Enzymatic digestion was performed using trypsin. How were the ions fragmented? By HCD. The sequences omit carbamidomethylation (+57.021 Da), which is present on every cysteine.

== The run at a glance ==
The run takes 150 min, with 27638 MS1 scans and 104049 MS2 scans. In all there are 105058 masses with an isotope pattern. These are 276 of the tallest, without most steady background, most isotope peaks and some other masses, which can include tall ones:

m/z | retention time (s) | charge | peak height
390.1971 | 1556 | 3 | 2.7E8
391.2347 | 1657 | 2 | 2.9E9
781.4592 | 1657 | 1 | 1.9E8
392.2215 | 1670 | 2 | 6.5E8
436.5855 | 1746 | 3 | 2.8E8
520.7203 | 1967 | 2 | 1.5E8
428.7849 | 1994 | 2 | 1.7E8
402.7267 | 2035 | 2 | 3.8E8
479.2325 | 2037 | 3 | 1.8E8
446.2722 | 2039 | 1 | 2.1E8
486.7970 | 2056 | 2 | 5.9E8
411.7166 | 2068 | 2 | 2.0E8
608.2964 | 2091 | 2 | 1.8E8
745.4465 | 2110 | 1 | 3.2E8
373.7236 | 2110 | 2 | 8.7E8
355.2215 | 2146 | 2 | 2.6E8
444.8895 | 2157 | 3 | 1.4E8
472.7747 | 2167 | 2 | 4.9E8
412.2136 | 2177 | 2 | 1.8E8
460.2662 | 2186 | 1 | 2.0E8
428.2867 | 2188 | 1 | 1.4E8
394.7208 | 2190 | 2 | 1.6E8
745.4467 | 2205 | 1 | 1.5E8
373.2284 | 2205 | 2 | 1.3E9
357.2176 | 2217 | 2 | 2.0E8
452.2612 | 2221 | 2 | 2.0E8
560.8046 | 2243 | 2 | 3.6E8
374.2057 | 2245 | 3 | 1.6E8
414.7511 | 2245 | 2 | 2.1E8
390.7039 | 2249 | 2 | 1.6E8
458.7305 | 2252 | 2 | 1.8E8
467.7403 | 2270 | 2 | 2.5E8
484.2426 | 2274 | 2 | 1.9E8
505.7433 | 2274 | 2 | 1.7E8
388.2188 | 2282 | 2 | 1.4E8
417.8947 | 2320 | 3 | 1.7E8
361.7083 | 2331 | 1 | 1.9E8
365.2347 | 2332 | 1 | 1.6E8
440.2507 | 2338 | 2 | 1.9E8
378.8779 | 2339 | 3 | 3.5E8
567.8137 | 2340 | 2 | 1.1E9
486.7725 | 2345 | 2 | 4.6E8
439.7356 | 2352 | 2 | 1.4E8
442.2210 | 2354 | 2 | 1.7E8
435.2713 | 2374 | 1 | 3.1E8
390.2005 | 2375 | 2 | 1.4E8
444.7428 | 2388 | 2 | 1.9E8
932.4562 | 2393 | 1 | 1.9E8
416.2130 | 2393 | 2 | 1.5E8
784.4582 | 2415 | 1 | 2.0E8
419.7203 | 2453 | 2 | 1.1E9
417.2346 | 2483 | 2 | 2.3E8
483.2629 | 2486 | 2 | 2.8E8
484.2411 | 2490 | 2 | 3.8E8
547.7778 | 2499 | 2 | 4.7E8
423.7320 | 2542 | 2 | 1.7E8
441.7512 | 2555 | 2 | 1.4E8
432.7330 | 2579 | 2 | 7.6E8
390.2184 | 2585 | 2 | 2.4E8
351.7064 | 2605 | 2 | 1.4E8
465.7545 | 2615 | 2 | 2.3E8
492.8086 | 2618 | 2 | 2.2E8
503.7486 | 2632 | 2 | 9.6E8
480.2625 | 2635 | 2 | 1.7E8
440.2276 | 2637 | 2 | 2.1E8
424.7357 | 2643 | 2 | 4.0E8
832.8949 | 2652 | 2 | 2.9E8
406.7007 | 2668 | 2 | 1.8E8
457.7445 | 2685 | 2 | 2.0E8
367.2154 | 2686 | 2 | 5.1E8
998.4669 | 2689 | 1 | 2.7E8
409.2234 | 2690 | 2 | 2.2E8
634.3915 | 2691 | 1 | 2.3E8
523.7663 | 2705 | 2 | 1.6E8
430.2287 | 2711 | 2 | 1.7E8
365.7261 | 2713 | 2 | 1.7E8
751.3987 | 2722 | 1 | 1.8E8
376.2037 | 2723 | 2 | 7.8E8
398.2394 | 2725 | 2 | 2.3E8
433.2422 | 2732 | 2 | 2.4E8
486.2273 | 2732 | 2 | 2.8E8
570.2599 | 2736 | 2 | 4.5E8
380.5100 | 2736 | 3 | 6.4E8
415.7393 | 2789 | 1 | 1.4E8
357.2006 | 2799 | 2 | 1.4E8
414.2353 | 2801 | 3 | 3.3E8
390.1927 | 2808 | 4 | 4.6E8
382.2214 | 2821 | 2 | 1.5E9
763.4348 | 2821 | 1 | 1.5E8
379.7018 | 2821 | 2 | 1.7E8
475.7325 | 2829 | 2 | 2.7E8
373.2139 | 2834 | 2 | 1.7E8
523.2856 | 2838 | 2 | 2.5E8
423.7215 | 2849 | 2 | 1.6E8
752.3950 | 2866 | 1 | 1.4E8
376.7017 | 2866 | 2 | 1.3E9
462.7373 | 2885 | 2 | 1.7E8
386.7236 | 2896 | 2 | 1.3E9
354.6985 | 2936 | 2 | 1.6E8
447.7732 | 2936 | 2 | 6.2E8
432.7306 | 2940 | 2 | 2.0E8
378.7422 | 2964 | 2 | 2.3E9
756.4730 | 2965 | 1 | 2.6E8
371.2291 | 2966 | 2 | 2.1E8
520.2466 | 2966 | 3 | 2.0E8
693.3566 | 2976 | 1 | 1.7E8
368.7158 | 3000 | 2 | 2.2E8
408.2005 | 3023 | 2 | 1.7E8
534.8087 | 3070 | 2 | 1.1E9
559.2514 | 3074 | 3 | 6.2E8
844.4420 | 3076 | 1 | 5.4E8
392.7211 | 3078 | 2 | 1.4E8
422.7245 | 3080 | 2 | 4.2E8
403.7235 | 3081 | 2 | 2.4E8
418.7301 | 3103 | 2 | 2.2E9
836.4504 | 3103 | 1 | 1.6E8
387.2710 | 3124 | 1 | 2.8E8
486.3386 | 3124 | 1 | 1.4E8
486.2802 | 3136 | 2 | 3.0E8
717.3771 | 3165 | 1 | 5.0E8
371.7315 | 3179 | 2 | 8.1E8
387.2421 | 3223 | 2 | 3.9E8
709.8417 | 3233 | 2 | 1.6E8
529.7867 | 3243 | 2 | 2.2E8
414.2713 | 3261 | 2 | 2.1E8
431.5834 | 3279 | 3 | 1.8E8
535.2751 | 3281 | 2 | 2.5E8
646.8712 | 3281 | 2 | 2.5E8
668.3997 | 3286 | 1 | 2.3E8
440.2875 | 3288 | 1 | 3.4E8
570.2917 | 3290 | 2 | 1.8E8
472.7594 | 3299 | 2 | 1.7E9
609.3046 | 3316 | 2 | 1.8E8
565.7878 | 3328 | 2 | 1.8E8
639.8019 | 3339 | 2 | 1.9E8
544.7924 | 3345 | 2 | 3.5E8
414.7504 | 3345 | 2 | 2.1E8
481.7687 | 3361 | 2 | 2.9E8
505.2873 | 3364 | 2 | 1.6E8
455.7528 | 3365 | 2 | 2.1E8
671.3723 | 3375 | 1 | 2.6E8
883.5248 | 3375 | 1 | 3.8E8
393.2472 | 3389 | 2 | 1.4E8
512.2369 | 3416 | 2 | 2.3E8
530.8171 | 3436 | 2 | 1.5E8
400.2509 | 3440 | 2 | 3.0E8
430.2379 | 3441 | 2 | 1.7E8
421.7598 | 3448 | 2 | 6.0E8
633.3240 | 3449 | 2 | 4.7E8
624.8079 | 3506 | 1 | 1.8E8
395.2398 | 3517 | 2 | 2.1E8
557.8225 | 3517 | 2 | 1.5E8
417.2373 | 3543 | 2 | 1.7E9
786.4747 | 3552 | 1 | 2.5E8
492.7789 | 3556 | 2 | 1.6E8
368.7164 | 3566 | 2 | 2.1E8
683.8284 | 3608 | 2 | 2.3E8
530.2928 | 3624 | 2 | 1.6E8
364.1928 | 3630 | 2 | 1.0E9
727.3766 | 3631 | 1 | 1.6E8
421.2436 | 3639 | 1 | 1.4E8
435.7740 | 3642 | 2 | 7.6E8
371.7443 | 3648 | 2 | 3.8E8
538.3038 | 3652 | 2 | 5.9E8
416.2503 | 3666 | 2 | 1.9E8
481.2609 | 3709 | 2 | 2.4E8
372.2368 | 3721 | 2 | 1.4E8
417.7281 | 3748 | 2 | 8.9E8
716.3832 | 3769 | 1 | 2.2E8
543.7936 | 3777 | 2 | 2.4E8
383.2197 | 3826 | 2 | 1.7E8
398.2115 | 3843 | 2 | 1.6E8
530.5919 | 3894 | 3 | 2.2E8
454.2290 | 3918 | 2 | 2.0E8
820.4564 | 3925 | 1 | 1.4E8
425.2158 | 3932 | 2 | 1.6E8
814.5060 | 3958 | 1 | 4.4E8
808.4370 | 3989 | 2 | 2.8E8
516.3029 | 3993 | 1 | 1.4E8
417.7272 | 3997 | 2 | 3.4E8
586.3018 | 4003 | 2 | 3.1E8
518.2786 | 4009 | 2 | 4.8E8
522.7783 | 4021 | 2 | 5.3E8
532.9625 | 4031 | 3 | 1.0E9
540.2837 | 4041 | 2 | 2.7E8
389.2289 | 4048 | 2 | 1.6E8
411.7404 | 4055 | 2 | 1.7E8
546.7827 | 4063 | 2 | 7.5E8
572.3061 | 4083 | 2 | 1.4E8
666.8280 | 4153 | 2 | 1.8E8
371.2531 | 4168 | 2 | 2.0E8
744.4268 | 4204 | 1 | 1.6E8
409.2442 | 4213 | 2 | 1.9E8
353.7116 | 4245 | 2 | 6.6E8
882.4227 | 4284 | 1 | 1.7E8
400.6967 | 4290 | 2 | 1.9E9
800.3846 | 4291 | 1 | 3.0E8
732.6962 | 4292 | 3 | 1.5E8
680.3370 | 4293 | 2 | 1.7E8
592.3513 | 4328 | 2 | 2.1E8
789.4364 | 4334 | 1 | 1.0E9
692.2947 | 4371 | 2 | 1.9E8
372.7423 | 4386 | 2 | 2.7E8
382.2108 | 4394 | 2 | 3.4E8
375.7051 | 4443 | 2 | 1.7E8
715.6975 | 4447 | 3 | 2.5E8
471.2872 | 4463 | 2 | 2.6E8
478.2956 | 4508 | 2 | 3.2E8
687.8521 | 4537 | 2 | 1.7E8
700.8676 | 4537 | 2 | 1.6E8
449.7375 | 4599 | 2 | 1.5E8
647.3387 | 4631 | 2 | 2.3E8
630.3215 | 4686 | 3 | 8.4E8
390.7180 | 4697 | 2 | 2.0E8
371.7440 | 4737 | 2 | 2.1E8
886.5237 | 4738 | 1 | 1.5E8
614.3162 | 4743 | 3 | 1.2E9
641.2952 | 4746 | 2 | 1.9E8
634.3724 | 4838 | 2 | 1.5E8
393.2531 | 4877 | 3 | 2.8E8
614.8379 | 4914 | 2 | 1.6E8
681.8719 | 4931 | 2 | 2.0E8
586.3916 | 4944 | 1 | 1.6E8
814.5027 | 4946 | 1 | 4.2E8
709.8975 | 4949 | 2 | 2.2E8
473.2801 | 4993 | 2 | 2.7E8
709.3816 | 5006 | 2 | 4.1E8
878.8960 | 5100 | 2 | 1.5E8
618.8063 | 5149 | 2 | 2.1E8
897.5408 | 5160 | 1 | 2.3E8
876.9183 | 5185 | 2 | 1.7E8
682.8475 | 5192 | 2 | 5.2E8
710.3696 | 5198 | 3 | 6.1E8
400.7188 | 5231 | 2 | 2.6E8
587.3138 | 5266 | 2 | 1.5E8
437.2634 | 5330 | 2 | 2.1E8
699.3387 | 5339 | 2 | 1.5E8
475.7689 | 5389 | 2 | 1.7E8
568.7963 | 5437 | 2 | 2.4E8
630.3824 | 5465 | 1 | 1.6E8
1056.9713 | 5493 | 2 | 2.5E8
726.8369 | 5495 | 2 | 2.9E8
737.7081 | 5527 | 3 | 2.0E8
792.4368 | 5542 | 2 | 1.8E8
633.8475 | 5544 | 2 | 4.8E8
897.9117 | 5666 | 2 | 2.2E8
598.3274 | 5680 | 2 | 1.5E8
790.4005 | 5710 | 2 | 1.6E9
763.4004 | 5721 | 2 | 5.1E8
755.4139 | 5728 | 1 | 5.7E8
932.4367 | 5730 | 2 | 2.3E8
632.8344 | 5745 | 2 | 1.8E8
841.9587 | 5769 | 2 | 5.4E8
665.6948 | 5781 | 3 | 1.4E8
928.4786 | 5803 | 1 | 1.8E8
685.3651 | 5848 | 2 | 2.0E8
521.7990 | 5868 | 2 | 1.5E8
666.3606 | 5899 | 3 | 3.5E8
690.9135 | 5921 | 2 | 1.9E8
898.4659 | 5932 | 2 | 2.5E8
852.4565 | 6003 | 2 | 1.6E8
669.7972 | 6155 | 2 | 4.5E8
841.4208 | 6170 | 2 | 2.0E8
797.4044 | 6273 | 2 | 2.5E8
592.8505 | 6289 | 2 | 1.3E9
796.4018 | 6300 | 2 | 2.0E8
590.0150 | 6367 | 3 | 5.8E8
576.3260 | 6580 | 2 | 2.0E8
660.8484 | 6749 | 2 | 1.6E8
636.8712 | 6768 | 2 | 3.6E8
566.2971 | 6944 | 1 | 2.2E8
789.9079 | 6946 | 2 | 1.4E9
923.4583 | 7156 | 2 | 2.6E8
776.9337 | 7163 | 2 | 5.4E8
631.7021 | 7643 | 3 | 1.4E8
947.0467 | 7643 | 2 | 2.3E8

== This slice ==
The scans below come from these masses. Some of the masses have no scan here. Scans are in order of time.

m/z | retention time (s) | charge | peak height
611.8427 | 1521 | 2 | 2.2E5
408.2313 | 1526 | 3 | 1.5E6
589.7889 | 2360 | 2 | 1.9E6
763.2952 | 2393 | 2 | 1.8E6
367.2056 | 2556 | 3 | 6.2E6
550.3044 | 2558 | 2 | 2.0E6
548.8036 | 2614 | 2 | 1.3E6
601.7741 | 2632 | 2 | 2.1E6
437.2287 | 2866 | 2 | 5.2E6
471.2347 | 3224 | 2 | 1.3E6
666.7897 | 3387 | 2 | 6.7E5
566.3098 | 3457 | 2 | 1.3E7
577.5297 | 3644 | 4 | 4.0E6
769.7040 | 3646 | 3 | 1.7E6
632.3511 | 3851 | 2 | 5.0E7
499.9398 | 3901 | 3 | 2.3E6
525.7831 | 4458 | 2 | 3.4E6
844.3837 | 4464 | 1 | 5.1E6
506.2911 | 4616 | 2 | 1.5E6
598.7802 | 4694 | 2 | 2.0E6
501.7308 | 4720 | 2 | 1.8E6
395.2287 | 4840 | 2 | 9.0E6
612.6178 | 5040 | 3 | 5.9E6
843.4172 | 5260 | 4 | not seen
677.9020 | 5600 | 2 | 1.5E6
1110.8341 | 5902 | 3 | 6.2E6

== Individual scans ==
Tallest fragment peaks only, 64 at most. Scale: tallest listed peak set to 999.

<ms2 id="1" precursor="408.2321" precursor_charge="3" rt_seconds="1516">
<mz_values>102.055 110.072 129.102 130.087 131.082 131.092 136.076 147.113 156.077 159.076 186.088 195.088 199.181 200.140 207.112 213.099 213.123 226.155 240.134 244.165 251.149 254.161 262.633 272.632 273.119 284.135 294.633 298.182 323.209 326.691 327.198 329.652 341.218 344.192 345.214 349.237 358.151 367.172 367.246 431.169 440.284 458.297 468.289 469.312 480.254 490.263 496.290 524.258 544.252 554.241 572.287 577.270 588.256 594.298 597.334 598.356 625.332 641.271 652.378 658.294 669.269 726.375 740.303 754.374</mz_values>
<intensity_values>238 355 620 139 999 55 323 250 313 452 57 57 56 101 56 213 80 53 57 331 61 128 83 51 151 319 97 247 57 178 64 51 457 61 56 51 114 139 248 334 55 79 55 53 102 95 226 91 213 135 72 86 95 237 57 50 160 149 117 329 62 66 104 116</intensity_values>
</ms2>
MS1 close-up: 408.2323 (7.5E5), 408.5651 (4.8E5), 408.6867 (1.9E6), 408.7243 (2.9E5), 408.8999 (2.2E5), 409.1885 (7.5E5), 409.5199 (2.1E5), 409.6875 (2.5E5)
Best hit: RPLEEEKPPK - very strong
Fragment matches: 129.102 = y1-H2O | 341.218 = y3 | 244.165 = y2 | 147.113 = y1 | 367.246 = b3 | 102.055 = imm. E | 496.290 = b4 | 625.332 = b5 | 130.087 = y1-NH3 | 254.161 = b2 | 754.374 = b6 | 490.263 = b8^2+ | 726.375 = a6 | 240.134 = b4-NH3^2+ | 323.209 = y3-H2O | 597.334 = a5 | 226.155 = y2-H2O | 469.312 = y4 | 349.237 = b3-H2O | 598.356 = y5
Probably mixed in: YGHLTPK [z=2] - 345.214 = y3 | 358.151 = b3 | 458.297 = y4 | 652.378 = y6

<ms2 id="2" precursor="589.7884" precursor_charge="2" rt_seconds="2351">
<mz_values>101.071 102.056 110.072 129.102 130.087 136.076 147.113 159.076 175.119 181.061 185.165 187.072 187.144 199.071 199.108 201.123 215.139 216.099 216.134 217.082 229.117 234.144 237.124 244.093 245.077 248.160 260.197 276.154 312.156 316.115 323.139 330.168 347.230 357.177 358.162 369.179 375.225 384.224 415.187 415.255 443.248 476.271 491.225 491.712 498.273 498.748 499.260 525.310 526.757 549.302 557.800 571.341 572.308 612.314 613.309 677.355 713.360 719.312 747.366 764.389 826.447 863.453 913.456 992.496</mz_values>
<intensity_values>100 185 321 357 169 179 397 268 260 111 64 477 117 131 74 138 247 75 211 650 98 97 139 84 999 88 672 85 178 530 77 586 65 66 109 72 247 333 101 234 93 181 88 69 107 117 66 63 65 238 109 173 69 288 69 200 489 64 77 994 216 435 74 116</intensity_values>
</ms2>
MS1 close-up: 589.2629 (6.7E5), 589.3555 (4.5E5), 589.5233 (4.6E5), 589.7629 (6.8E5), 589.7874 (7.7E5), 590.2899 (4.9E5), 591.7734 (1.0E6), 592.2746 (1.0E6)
Best hit: DAEVSQSSSIR - very strong
Fragment matches: 764.389 = y7 | 316.115 = b3 | 187.072 = b2 | 863.453 = y8 | 159.076 = a2 | 175.119 = y1 | 549.302 = y5 | 677.355 = y6 | 102.056 = imm. E | 992.496 = y9 | 415.187 = b4 | 101.071 = imm. Q | 747.366 = y7-NH3

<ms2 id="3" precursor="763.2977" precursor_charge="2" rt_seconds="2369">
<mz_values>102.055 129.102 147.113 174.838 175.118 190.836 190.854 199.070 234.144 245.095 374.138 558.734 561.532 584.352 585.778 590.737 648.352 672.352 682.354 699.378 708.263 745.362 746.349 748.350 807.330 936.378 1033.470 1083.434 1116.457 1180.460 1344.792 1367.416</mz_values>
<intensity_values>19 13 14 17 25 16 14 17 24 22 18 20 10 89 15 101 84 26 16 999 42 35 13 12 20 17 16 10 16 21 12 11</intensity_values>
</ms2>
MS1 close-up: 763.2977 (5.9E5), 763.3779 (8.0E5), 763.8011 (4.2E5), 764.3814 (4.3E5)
Best hit: ESEPM[+15.9949]EVDEDDSK - very strong
Fragment matches: 590.737 = y10^2+ | 708.263 = y6 | 234.144 = y2 | 1180.460 = y10 | 807.330 = y7 | 558.734 = y10-CH4SO^2+ | 102.055 = a1 | 936.378 = y8 | 199.070 = b2-H2O | 147.113 = y1 | 129.102 = y1-H2O

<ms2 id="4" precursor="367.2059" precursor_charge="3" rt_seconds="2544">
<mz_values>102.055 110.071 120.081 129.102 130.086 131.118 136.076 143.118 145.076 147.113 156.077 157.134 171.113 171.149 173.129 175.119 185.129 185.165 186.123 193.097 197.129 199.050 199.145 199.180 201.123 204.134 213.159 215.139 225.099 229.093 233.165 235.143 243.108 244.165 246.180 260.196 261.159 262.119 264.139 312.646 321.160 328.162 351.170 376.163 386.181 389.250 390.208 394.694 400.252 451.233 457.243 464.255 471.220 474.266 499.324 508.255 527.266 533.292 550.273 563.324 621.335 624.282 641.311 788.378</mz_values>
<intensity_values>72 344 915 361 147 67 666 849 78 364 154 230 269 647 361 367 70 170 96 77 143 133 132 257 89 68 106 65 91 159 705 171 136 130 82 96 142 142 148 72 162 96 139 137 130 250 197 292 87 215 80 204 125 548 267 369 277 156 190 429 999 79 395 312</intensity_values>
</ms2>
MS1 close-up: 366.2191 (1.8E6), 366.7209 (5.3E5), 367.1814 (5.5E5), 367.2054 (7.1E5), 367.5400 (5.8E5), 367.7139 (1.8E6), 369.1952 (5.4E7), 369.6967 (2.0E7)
Best hit: VVLFNHSQR - very strong
Fragment matches: 120.081 = imm. F | 171.149 = a2 | 641.311 = y5 | 175.119 = y1 | 110.071 = imm. H | 788.378 = y6 | 394.694 = y6^2+ | 527.266 = y4 | 451.233 = y7^2+ | 390.208 = y3 | 321.160 = y5^2+ | 264.139 = y4^2+ | 199.145 = b2 | 386.181 = y6-NH3^2+ | 624.282 = y5-NH3 | 312.646 = y5-NH3^2+

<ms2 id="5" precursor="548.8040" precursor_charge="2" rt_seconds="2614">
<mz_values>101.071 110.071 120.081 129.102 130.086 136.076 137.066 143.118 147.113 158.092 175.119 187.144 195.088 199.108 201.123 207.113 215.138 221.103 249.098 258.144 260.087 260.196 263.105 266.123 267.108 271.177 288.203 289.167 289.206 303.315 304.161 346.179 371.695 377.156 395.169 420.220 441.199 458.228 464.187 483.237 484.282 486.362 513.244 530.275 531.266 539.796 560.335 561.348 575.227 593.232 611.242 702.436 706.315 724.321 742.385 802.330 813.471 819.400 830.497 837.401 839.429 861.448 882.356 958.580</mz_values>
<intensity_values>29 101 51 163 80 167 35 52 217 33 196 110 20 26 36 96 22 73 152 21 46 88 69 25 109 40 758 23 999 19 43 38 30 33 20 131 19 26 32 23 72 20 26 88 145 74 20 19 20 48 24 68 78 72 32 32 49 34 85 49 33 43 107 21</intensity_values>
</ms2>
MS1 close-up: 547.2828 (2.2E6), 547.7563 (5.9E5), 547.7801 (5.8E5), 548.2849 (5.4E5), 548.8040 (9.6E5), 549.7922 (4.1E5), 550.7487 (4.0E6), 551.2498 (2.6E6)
Best hit: EHQSELIIK - very strong
Fragment matches: 147.113 = y1 | 129.102 = y1-H2O | 249.098 = b2-H2O | 267.108 = b2 | 110.071 = imm. H | 260.196 = y2 | 830.497 = y7 | 130.086 = y1-NH3 | 706.315 = b6-H2O | 539.796 = p-H2O^2+ | 484.282 = y8^2+ | 724.321 = b6 | 702.436 = y6 | 813.471 = y7-NH3 | 837.401 = b7 | 593.232 = b5-H2O | 819.400 = b7-H2O | 377.156 = b3-H2O | 464.187 = b4-H2O | 101.071 = imm. Q | 611.242 = b5 | 395.169 = b3 | 486.362 = y4

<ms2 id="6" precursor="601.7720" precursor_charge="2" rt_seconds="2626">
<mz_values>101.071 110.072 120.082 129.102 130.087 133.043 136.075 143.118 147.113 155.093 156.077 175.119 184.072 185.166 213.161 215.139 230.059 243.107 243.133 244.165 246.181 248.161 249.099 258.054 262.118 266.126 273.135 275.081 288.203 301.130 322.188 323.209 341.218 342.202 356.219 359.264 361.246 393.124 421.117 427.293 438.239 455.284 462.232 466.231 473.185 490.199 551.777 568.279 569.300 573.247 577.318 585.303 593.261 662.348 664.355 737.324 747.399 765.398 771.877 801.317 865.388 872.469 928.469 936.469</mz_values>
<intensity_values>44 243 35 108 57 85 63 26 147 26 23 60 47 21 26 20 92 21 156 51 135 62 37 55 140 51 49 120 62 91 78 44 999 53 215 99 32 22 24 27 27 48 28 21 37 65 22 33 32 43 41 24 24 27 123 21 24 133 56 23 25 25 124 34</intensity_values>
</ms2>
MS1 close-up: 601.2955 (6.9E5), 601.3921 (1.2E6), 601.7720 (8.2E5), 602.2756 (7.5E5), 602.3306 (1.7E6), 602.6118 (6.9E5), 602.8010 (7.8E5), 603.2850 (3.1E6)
Best hit: CNYTSSELTK - very strong
Fragment matches: 147.113 = y1 | 765.398 = y7 | 928.469 = y8 | 664.355 = y6 | 275.081 = b2 | 129.102 = y1-H2O | 133.043 = a1 | 136.075 = imm. Y | 248.161 = y2 | 130.087 = y1-NH3 | 258.054 = b2-NH3 | 577.318 = y5 | 361.246 = y3 | 747.399 = y7-H2O | 421.117 = b3-NH3 | 593.261 = p-NH3^2+

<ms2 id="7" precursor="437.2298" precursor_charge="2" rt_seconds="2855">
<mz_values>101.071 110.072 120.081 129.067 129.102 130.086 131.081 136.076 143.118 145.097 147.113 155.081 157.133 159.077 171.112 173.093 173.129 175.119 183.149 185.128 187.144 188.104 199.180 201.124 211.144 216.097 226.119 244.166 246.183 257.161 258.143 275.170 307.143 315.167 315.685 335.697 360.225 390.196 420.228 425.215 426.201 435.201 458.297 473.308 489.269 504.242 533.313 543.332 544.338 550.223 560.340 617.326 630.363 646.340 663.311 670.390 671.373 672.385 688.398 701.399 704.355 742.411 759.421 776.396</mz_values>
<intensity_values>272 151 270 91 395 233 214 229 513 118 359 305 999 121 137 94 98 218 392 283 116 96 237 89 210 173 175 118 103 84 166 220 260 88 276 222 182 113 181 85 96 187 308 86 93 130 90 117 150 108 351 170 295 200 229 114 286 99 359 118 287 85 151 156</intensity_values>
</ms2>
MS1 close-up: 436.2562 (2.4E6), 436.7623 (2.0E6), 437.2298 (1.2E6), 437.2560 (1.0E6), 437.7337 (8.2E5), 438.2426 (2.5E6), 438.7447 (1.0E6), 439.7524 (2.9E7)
Best hit: PLLDAGCK - very strong
Fragment matches: 129.102 = y1-H2O | 183.149 = a2 | 147.113 = y1 | 307.143 = y2 | 130.086 = y1-NH3 | 663.311 = y6 | 211.144 = b2 | 435.201 = y4 | 776.396 = y7 | 550.223 = y5

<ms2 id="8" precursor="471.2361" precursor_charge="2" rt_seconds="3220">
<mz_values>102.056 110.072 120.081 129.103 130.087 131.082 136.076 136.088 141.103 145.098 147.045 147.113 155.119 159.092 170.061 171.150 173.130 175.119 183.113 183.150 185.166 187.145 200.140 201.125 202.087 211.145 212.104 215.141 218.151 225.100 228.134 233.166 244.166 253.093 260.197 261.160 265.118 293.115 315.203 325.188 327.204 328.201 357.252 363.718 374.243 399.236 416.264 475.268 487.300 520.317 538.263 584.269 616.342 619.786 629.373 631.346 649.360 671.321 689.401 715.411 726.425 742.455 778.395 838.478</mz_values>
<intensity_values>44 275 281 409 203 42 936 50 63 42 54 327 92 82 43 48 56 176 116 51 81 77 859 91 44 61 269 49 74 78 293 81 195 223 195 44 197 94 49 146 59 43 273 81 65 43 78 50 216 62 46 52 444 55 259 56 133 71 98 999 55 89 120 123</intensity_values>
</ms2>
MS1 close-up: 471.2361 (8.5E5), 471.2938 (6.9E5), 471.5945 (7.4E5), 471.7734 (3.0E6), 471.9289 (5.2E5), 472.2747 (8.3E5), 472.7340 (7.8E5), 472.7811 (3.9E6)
Best hit: YEEYPLK - very strong
Fragment matches: 136.076 = imm. Y | 129.103 = y1-H2O | 147.113 = y1 | 357.252 = y3 | 130.087 = y1-NH3 | 265.118 = a2 | 260.197 = y2 | 325.188 = y5^2+ | 649.360 = y5 | 778.395 = y6 | 293.115 = b2 | 520.317 = y4 | 631.346 = y5-H2O | 102.056 = imm. E

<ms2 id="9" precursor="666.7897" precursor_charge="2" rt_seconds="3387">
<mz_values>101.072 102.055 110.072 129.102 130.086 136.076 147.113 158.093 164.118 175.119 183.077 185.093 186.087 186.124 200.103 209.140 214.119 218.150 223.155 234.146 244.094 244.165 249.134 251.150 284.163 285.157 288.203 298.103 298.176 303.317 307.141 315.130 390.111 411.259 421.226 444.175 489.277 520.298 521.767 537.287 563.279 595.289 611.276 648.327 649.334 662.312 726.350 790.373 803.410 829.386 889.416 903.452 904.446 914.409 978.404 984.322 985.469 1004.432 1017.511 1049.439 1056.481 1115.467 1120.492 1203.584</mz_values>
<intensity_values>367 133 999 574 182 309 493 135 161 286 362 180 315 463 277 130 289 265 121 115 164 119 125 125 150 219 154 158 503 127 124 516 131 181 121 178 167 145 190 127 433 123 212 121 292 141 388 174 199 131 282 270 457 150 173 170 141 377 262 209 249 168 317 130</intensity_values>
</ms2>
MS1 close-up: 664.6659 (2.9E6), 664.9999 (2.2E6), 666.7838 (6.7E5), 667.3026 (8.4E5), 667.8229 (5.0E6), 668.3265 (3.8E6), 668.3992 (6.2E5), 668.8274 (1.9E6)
Best hit: [+42.0106]-SAQDYYGNSASK - very strong
Fragment matches: 129.102 = y1-H2O | 315.130 = AQD internal | 147.113 = y1 | 563.279 = y6 | 726.350 = y7 | 1004.432 = y9 | 101.072 = imm. Q | 183.077 = b2-H2O | 136.076 = imm. Y | 889.416 = y8 | 130.086 = y1-NH3 | 444.175 = b4 | 1115.467 = y10-NH3 | 102.055 = a1 | 234.146 = y2

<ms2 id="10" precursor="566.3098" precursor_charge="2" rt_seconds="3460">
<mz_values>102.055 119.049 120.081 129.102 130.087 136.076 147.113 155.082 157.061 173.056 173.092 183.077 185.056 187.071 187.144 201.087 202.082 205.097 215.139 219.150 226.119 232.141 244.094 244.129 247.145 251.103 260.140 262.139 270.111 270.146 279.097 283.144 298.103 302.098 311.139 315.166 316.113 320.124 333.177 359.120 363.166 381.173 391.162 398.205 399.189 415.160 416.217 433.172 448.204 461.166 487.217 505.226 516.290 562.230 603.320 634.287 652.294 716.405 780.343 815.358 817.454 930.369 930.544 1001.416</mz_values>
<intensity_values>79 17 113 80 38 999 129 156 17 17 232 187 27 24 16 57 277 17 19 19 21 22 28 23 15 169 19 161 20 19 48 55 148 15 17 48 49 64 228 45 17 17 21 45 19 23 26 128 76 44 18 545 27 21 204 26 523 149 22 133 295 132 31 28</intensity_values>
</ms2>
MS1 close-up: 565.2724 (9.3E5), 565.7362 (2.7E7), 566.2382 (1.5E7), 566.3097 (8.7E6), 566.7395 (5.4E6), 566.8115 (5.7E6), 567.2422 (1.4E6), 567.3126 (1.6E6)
Best hit: SNITISNAVGR - very strong
Fragment matches: 817.454 = y8 | 202.082 = b2 | 603.320 = y6 | 716.405 = y7 | 315.166 = b3 | 398.205 = b4-H2O | 930.544 = y9 | 185.056 = b2-NH3 | 516.290 = y5 | 416.217 = b4 | 232.141 = y2 | 399.189 = b4-NH3

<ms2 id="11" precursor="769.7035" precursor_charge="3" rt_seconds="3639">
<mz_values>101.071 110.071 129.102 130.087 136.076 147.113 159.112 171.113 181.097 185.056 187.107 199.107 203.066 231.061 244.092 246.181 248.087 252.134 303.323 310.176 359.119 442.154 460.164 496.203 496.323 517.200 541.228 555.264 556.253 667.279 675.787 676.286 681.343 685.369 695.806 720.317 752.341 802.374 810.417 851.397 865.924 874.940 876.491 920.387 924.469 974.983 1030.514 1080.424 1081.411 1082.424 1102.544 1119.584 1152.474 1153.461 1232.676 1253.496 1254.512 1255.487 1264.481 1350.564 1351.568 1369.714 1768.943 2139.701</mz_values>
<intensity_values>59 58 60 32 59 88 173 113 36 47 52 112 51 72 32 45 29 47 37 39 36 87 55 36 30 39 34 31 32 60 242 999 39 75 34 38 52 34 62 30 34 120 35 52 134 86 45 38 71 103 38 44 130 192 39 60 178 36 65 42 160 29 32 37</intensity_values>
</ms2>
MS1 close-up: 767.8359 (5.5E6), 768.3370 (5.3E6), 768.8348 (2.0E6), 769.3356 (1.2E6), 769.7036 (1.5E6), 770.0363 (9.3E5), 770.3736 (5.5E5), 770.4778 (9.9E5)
Best hit: DDQTVESYHIQDGHSVHLVK - very strong
Fragment matches: 924.469 = y16^2+ | 874.940 = y15^2+ | 147.113 = y1 | 442.154 = b4-H2O | 974.983 = y17^2+ | 685.369 = y12^2+ | 231.061 = b2 | 810.417 = y14^2+ | 129.102 = y1-H2O | 136.076 = imm. Y | 101.071 = imm. Q | 110.071 = imm. H | 460.164 = b4 | 203.066 = a2 | 1030.514 = y18-NH3^2+ | 246.181 = y2 | 1119.584 = y10 | 1232.676 = y11 | 517.200 = ESYH internal | 1102.544 = y10-NH3 | 359.119 = b3 | 876.491 = y8 | 541.228 = b5-H2O | 865.924 = y15-H2O^2+ | 130.087 = y1-NH3 | 496.323 = y4 | 1369.714 = y12

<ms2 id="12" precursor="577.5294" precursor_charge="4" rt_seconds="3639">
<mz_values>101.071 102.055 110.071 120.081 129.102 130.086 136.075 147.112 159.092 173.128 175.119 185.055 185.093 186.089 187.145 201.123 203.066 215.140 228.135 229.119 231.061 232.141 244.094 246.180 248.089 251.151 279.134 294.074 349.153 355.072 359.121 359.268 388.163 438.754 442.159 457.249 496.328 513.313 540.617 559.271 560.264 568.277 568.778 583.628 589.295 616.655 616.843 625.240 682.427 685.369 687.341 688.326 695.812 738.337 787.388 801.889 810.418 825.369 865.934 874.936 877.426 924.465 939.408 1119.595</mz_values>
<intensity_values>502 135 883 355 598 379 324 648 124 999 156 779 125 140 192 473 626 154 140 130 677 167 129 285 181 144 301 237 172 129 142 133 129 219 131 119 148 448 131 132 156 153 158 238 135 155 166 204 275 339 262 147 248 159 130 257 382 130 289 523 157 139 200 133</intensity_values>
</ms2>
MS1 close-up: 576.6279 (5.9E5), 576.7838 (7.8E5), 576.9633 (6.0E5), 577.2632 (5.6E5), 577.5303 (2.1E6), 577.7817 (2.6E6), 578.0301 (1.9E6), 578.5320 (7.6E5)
The same neutral mass as scan 11, in a different charge state and at about the same time. The peaks in common include that scan's y1, y2, y4, y10, y12^2+, y14^2+, y15^2+ and y16^2+.
Best hit: DDQTVESYHIQDGHSVHLVK - very strong
Fragment matches: 173.128 = TV-CO internal | 110.071 = imm. H | 231.061 = b2 | 147.112 = y1 | 203.066 = a2 | 129.102 = y1-H2O | 874.936 = y15^2+ | 101.071 = imm. Q | 201.123 = TV internal | 810.418 = y14^2+ | 130.086 = y1-NH3 | 685.369 = y12^2+ | 136.075 = imm. Y | 865.934 = y15-H2O^2+ | 246.180 = y2 | 682.427 = y6 | 801.889 = y14-NH3^2+ | 583.628 = y15^3+ | 438.754 = y8^2+ | 616.843 = y11^2+ | 616.655 = y16^3+ | 496.328 = y4 | 251.151 = HI internal | 359.121 = b3 | 924.465 = y16^2+ | 102.055 = imm. E | 1119.595 = y10 | 359.268 = y3 | 442.159 = b4-H2O | 540.617 = y14^3+ | 229.119 = VE internal | 388.163 = SYH internal | 244.094 = DQ internal | 457.249 = y12^3+

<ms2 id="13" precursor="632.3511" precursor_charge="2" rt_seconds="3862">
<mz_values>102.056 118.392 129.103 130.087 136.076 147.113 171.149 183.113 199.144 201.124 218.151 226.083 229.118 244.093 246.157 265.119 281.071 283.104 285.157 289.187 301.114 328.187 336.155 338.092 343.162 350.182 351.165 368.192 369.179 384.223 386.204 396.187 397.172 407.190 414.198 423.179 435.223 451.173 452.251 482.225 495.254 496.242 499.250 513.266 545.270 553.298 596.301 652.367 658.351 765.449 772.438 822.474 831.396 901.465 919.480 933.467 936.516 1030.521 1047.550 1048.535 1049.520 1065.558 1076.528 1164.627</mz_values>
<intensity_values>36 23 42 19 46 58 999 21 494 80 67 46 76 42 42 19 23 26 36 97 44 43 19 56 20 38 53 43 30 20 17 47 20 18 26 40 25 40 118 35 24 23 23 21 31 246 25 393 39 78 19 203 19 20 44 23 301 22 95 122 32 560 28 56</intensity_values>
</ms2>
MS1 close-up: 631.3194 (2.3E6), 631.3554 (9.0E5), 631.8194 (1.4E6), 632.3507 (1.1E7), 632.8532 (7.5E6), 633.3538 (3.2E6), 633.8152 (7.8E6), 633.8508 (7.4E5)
Best hit: VVENGIVTYAAK - very strong
Fragment matches: 171.149 = a2 | 1065.558 = y10 | 199.144 = b2 | 652.367 = y6 | 936.516 = y9 | 553.298 = y5 | 822.474 = y8 | 1048.535 = y10-NH3 | 452.251 = y4 | 289.187 = y3 | 1047.550 = y10-H2O | 201.124 = y2-NH3 | 765.449 = y7 | 229.118 = VE internal | 218.151 = y2 | 147.113 = y1 | 1164.627 = y11 | 136.076 = imm. Y | 226.083 = EN-H2O internal | 301.114 = ENG internal | 328.187 = b3 | 244.093 = EN internal | 129.103 = y1-H2O | 102.056 = imm. E | 285.157 = NGI internal | 482.225 = b5-NH3 | 283.104 = ENG-H2O internal | 414.198 = ENGI internal | 435.223 = y4-NH3 | 499.250 = b5 | 343.162 = VEN internal | 384.223 = NGIV internal | 130.087 = y1-NH3 | 265.119 = TY internal | 336.155 = TYA internal | 407.190 = TYAA internal

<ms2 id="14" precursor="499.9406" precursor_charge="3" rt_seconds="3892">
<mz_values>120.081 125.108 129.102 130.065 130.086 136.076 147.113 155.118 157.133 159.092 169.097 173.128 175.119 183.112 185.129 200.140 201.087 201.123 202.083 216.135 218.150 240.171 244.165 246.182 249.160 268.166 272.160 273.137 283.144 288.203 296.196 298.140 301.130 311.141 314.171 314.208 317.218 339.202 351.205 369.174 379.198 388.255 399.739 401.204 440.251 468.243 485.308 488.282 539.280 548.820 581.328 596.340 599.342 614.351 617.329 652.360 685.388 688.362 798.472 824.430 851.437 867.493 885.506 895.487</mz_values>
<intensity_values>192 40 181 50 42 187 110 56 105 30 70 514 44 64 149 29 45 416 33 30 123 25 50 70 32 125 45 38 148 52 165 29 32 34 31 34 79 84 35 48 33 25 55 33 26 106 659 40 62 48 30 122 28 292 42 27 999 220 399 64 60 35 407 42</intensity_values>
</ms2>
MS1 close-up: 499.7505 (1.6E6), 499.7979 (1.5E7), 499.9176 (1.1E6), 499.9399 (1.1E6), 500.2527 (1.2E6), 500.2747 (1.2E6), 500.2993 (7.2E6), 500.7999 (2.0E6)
Best hit: NWTPGAATIKPDVK - weak
Fragment matches: 129.102 = y1-H2O | 147.113 = y1 | 246.182 = y2 | 548.820 = y11^2+ | 130.086 = y1-NH3 | 273.137 = a2 | 301.130 = b2 | 159.092 = imm. W | 599.342 = y12^2+ | 440.251 = y4-H2O

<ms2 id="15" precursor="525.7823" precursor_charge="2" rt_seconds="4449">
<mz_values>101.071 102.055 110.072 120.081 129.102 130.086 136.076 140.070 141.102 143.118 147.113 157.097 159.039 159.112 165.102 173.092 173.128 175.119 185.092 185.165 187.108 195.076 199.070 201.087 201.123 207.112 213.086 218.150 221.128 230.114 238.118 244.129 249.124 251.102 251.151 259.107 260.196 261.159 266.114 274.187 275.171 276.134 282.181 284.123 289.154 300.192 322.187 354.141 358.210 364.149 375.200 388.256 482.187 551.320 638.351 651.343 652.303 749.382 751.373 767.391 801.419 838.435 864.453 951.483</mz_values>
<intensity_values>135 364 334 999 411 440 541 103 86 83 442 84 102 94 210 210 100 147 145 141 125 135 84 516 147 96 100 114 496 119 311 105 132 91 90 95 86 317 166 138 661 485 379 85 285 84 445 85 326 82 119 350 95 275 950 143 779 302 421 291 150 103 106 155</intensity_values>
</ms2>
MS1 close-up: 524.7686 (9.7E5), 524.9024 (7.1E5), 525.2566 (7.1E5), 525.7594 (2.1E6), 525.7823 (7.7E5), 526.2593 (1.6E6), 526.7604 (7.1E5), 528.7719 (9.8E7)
Best hit: VSLVGGTDFR - very strong
Fragment matches: 120.081 = imm. F | 652.303 = y6 | 322.187 = y2 | 751.373 = y7 | 282.181 = b3-H2O | 951.483 = y9 | 175.119 = y1 | 187.108 = b2 | 864.453 = y8 | 159.112 = a2 | 300.192 = b3 | 364.149 = TDF internal

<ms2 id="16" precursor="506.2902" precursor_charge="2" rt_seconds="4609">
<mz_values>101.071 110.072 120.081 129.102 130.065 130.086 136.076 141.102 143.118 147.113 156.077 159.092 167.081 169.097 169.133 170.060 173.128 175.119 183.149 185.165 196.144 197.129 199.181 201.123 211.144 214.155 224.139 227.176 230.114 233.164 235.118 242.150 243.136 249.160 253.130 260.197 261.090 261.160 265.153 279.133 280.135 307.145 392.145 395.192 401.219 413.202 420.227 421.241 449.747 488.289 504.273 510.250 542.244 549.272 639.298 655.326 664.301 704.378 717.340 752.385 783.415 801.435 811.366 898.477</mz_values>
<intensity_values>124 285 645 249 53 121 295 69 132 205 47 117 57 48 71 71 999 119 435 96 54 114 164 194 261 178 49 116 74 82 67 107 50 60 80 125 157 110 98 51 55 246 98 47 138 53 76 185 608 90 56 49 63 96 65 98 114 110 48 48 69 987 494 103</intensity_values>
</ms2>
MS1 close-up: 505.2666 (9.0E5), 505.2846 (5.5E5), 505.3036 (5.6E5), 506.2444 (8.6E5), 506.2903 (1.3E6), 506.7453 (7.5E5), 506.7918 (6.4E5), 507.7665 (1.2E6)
Best hit: LPPSLDELK - very strong
Fragment matches: 801.435 = y7 | 449.747 = y8^2+ | 183.149 = a2 | 211.144 = b2 | 129.102 = y1-H2O | 147.113 = y1 | 401.219 = y7^2+ | 260.197 = y2 | 130.086 = y1-NH3 | 704.378 = y6 | 898.477 = y8 | 655.326 = PSLDEL internal | 783.415 = y7-H2O | 639.298 = PPSLDE internal | 542.244 = PSLDE internal | 504.273 = y4 | 413.202 = PSLD internal | 752.385 = b7
Probably mixed in: TVFDELCK [z=2] - 201.123 = b2 | 307.145 = y2 | 420.227 = y3 | 549.272 = y4 | 664.301 = y5 | 811.366 = y6

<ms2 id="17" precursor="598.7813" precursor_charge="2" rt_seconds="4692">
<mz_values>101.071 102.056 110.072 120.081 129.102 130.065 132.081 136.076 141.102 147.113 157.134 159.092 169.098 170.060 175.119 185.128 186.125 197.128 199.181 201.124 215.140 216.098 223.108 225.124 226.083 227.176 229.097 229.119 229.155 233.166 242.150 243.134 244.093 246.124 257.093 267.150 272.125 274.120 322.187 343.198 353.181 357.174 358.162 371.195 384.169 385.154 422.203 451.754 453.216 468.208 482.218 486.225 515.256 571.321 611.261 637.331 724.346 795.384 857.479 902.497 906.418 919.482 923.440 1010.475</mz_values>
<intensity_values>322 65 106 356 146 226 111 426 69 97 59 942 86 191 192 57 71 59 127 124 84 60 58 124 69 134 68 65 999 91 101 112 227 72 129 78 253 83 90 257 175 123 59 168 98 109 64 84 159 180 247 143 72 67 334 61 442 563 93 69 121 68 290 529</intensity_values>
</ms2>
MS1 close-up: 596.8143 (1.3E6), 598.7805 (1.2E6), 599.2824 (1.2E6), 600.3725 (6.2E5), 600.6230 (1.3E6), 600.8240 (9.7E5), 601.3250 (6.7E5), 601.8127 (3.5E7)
Best hit: WSQALECFR - very strong
Fragment matches: 159.092 = imm. W | 795.384 = y6 | 1010.475 = y8 | 724.346 = y5 | 120.081 = imm. F | 611.261 = y4 | 101.071 = imm. Q | 923.440 = y7 | 482.218 = y3 | 175.119 = y1 | 453.216 = y7-H2O^2+ | 225.124 = LE-H2O internal | 906.418 = y7-NH3 | 243.134 = LE internal | 385.154 = b3-NH3 | 384.169 = b3-H2O | 322.187 = y2 | 215.140 = LE-CO internal | 274.120 = b2 | 246.124 = a2 | 102.056 = imm. E | 216.098 = SQ internal | 157.134 = AL-CO internal | 185.128 = AL internal

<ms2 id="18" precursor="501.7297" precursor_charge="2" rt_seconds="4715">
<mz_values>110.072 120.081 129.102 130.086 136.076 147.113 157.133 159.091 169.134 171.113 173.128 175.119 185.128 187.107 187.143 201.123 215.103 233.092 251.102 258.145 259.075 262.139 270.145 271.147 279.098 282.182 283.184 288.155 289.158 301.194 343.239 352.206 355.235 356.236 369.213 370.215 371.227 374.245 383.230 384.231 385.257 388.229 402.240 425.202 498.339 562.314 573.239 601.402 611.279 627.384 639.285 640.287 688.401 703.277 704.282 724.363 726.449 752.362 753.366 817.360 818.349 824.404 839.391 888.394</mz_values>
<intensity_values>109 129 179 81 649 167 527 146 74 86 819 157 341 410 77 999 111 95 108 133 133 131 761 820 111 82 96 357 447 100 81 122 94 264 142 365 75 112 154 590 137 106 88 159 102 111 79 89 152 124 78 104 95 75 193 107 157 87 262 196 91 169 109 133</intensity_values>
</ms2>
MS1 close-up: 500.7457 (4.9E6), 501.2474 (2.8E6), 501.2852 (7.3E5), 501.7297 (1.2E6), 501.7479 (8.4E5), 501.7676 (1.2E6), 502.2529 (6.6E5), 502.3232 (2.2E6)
Best hit: YDIWYDK - strong
Fragment matches: 136.076 = imm. Y | 129.102 = y1-H2O | 147.113 = y1 | 425.202 = y3 | 611.279 = y4 | 159.091 = imm. W | 262.139 = y2 | 279.098 = b2 | 839.391 = y6 | 251.102 = a2 | 724.363 = y5 | 130.086 = y1-NH3

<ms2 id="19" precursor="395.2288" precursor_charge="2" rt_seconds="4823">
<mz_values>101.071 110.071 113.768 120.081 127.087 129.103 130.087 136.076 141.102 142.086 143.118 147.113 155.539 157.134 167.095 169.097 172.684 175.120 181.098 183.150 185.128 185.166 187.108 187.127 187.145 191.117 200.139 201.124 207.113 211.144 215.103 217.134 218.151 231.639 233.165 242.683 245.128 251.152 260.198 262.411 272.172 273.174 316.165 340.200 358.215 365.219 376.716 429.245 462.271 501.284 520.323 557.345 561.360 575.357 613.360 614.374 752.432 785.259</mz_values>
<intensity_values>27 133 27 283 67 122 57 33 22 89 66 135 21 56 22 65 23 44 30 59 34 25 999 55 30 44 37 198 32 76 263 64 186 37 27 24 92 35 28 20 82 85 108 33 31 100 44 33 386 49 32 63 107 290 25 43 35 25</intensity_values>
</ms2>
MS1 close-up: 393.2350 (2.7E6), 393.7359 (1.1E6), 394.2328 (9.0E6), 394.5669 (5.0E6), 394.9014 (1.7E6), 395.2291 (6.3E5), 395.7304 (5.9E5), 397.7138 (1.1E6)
Best hit: DVLPFAK - very strong
Fragment matches: 187.108 = a2 | 462.271 = y4 | 575.357 = y5 | 120.081 = imm. F | 215.103 = b2 | 201.124 = y2-NH3 | 218.151 = y2 | 147.113 = y1 | 129.103 = y1-H2O | 316.165 = PFA internal | 365.219 = y3 | 245.128 = PF internal | 211.144 = LP internal | 217.134 = PF-CO internal | 183.150 = LP-CO internal | 130.087 = y1-NH3 | 200.139 = y2-H2O | 231.639 = y4^2+ | 358.215 = LPF internal

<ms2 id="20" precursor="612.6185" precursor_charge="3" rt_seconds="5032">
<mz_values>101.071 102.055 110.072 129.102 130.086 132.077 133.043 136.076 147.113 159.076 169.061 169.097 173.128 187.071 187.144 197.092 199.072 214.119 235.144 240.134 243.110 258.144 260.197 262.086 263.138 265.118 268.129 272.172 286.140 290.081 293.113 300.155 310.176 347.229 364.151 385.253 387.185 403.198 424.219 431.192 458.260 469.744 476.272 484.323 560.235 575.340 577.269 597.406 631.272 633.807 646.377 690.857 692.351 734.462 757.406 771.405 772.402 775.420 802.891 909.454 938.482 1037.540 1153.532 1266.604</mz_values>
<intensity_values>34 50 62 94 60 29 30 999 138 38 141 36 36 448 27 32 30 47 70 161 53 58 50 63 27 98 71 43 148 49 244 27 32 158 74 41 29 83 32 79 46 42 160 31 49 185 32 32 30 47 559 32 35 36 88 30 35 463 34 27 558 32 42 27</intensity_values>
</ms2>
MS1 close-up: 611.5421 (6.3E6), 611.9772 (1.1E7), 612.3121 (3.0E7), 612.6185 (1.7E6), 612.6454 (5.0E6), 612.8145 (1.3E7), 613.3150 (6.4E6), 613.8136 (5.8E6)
Best hit: CEYGSFDNEHLVLPR - strong
Fragment matches: 136.076 = imm. Y | 262.086 = a2 | 110.072 = imm. H | 102.055 = imm. E | 290.081 = b2 | 272.172 = y2 | 385.253 = y3 | 734.462 = y6 | 692.351 = y12^2+ | 597.406 = y5 | 484.323 = y4 | 133.043 = a1

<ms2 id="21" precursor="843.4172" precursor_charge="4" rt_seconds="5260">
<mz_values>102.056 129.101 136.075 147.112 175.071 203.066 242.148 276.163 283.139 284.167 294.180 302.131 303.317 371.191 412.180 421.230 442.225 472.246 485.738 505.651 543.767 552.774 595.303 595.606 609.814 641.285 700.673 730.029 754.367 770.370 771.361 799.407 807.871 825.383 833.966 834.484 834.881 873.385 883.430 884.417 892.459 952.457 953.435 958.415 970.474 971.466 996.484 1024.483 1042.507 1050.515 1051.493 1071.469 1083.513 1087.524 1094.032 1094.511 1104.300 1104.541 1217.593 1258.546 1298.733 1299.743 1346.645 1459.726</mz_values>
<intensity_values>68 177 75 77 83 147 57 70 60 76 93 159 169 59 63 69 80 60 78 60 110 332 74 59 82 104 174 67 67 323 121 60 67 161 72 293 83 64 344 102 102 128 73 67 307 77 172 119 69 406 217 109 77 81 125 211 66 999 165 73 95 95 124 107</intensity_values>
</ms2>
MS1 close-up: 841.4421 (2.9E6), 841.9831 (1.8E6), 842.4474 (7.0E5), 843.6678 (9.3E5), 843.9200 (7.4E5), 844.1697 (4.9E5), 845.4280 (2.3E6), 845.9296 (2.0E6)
Best hit: SDVPPVSSSTNISPANETQLEIPDTQELHHK - strong
Fragment matches: 1104.541 = y9 | 1050.515 = y18^2+ | 552.774 = y9^2+ | 129.101 = y1-H2O | 700.673 = y18^3+ | 302.131 = b3 | 203.066 = b2 | 1094.032 = y19^2+ | 1346.645 = y11 | 543.767 = y9-H2O^2+ | 1071.469 = b11 | 1459.726 = y12 | 641.285 = PANETQ internal | 892.459 = y7 | 294.180 = VPP internal | 175.071 = a2 | 1087.524 = y9-NH3 | 147.112 = y1 | 284.167 = y2 | 595.303 = b6 | 421.230 = y3 | 102.056 = imm. E | 412.180 = PANE internal | 283.139 = PAN internal | 371.191 = QLE internal

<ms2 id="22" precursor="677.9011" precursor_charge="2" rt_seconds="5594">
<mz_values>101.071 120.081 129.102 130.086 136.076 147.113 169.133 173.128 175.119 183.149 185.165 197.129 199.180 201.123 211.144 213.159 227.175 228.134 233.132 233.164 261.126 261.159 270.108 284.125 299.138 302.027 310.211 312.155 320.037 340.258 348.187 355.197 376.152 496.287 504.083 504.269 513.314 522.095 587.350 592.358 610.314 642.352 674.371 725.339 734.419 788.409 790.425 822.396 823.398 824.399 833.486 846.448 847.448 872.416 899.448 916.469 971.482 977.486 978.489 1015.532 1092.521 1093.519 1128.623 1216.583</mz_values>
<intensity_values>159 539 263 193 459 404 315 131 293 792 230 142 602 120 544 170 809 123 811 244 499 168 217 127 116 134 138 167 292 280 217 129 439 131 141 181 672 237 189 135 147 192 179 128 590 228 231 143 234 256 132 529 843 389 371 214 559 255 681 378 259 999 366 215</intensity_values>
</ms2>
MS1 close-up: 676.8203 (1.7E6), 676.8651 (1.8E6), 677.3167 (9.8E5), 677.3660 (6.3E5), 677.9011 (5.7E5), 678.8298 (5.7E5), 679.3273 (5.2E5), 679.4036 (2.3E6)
Best hit: ILLVQNGIDIEK - very strong
Fragment matches: 227.175 = b2 | 199.180 = a2 | 147.113 = y1 | 1015.532 = y9 | 899.448 = y8-NH3 | 1128.623 = y10 | 340.258 = b3 | 129.102 = y1-H2O | 788.409 = y7 | 916.469 = y8 | 130.086 = y1-NH3 | 504.269 = y4 | 674.371 = y6 | 101.071 = imm. Q

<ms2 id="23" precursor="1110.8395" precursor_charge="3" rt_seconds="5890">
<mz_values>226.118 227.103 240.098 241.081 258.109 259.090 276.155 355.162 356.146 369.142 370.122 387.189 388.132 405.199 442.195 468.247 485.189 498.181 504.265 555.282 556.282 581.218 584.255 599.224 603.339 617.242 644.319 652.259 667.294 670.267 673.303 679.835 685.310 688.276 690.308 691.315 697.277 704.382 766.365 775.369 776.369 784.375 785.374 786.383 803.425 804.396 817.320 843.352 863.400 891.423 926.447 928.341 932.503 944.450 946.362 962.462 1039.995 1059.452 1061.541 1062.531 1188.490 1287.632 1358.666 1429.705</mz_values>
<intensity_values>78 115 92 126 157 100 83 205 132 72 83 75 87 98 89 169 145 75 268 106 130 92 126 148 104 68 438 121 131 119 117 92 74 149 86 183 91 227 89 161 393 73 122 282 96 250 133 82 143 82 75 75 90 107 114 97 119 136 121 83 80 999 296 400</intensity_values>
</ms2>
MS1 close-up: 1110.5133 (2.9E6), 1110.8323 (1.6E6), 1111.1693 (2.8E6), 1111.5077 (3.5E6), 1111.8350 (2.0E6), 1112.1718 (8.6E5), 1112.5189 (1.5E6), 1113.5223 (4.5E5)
Best hit: EEEQTAEELEQEQDNVAAPEEEVTVVEEK - very strong
Fragment matches: 1287.632 = y11 | 644.319 = y11^2+ | 1429.705 = y13 | 1358.666 = y12 | 504.265 = y4 | 704.382 = y6 | 258.109 = EQ internal | 688.276 = b6 | 599.224 = b5-H2O | 485.189 = PEEE internal | 1059.452 = b9 | 817.320 = b7 | 356.146 = PEE internal | 241.081 = b2-H2O | 584.255 = PEEEV internal | 1061.541 = y9 | 670.267 = b6-H2O | 227.103 = PE internal | 946.362 = b8 | 603.339 = y5 | 259.090 = b2 | 405.199 = y3 | 679.835 = y12^2+ | 240.098 = EQ-H2O internal | 932.503 = y8 | 388.132 = b3 | 370.122 = b3-H2O | 276.155 = y2 | 1188.490 = b10 | 928.341 = b8-H2O | 387.189 = y3-H2O | 498.181 = b4-H2O | 617.242 = b5

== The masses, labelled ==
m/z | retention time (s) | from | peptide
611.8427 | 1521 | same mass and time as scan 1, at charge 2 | RPLEEEKPPK
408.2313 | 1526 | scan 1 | RPLEEEKPPK
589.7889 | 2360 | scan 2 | DAEVSQSSSIR
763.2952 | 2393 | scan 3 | ESEPM[+15.9949]EVDEDDSK
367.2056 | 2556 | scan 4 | VVLFNHSQR
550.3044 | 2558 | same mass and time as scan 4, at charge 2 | VVLFNHSQR
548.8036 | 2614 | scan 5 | EHQSELIIK
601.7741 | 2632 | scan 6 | CNYTSSELTK
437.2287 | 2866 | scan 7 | PLLDAGCK
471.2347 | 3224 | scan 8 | YEEYPLK
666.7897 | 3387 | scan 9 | [+42.0106]-SAQDYYGNSASK
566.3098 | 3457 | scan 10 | SNITISNAVGR
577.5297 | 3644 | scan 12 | DDQTVESYHIQDGHSVHLVK
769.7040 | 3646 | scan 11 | DDQTVESYHIQDGHSVHLVK
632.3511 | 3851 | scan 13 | VVENGIVTYAAK
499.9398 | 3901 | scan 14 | NWTPGAATIKPDVK (only a guess)
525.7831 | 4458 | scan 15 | VSLVGGTDFR
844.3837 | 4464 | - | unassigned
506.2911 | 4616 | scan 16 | LPPSLDELK
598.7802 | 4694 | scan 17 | WSQALECFR
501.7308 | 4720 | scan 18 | YDIWYDK
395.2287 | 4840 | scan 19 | DVLPFAK
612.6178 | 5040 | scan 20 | CEYGSFDNEHLVLPR
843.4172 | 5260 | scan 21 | SDVPPVSSSTNISPANETQLEIPDTQELHHK
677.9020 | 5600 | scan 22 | ILLVQNGIDIEK
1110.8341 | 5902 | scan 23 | EEEQTAEELEQEQDNVAAPEEEVTVVEEK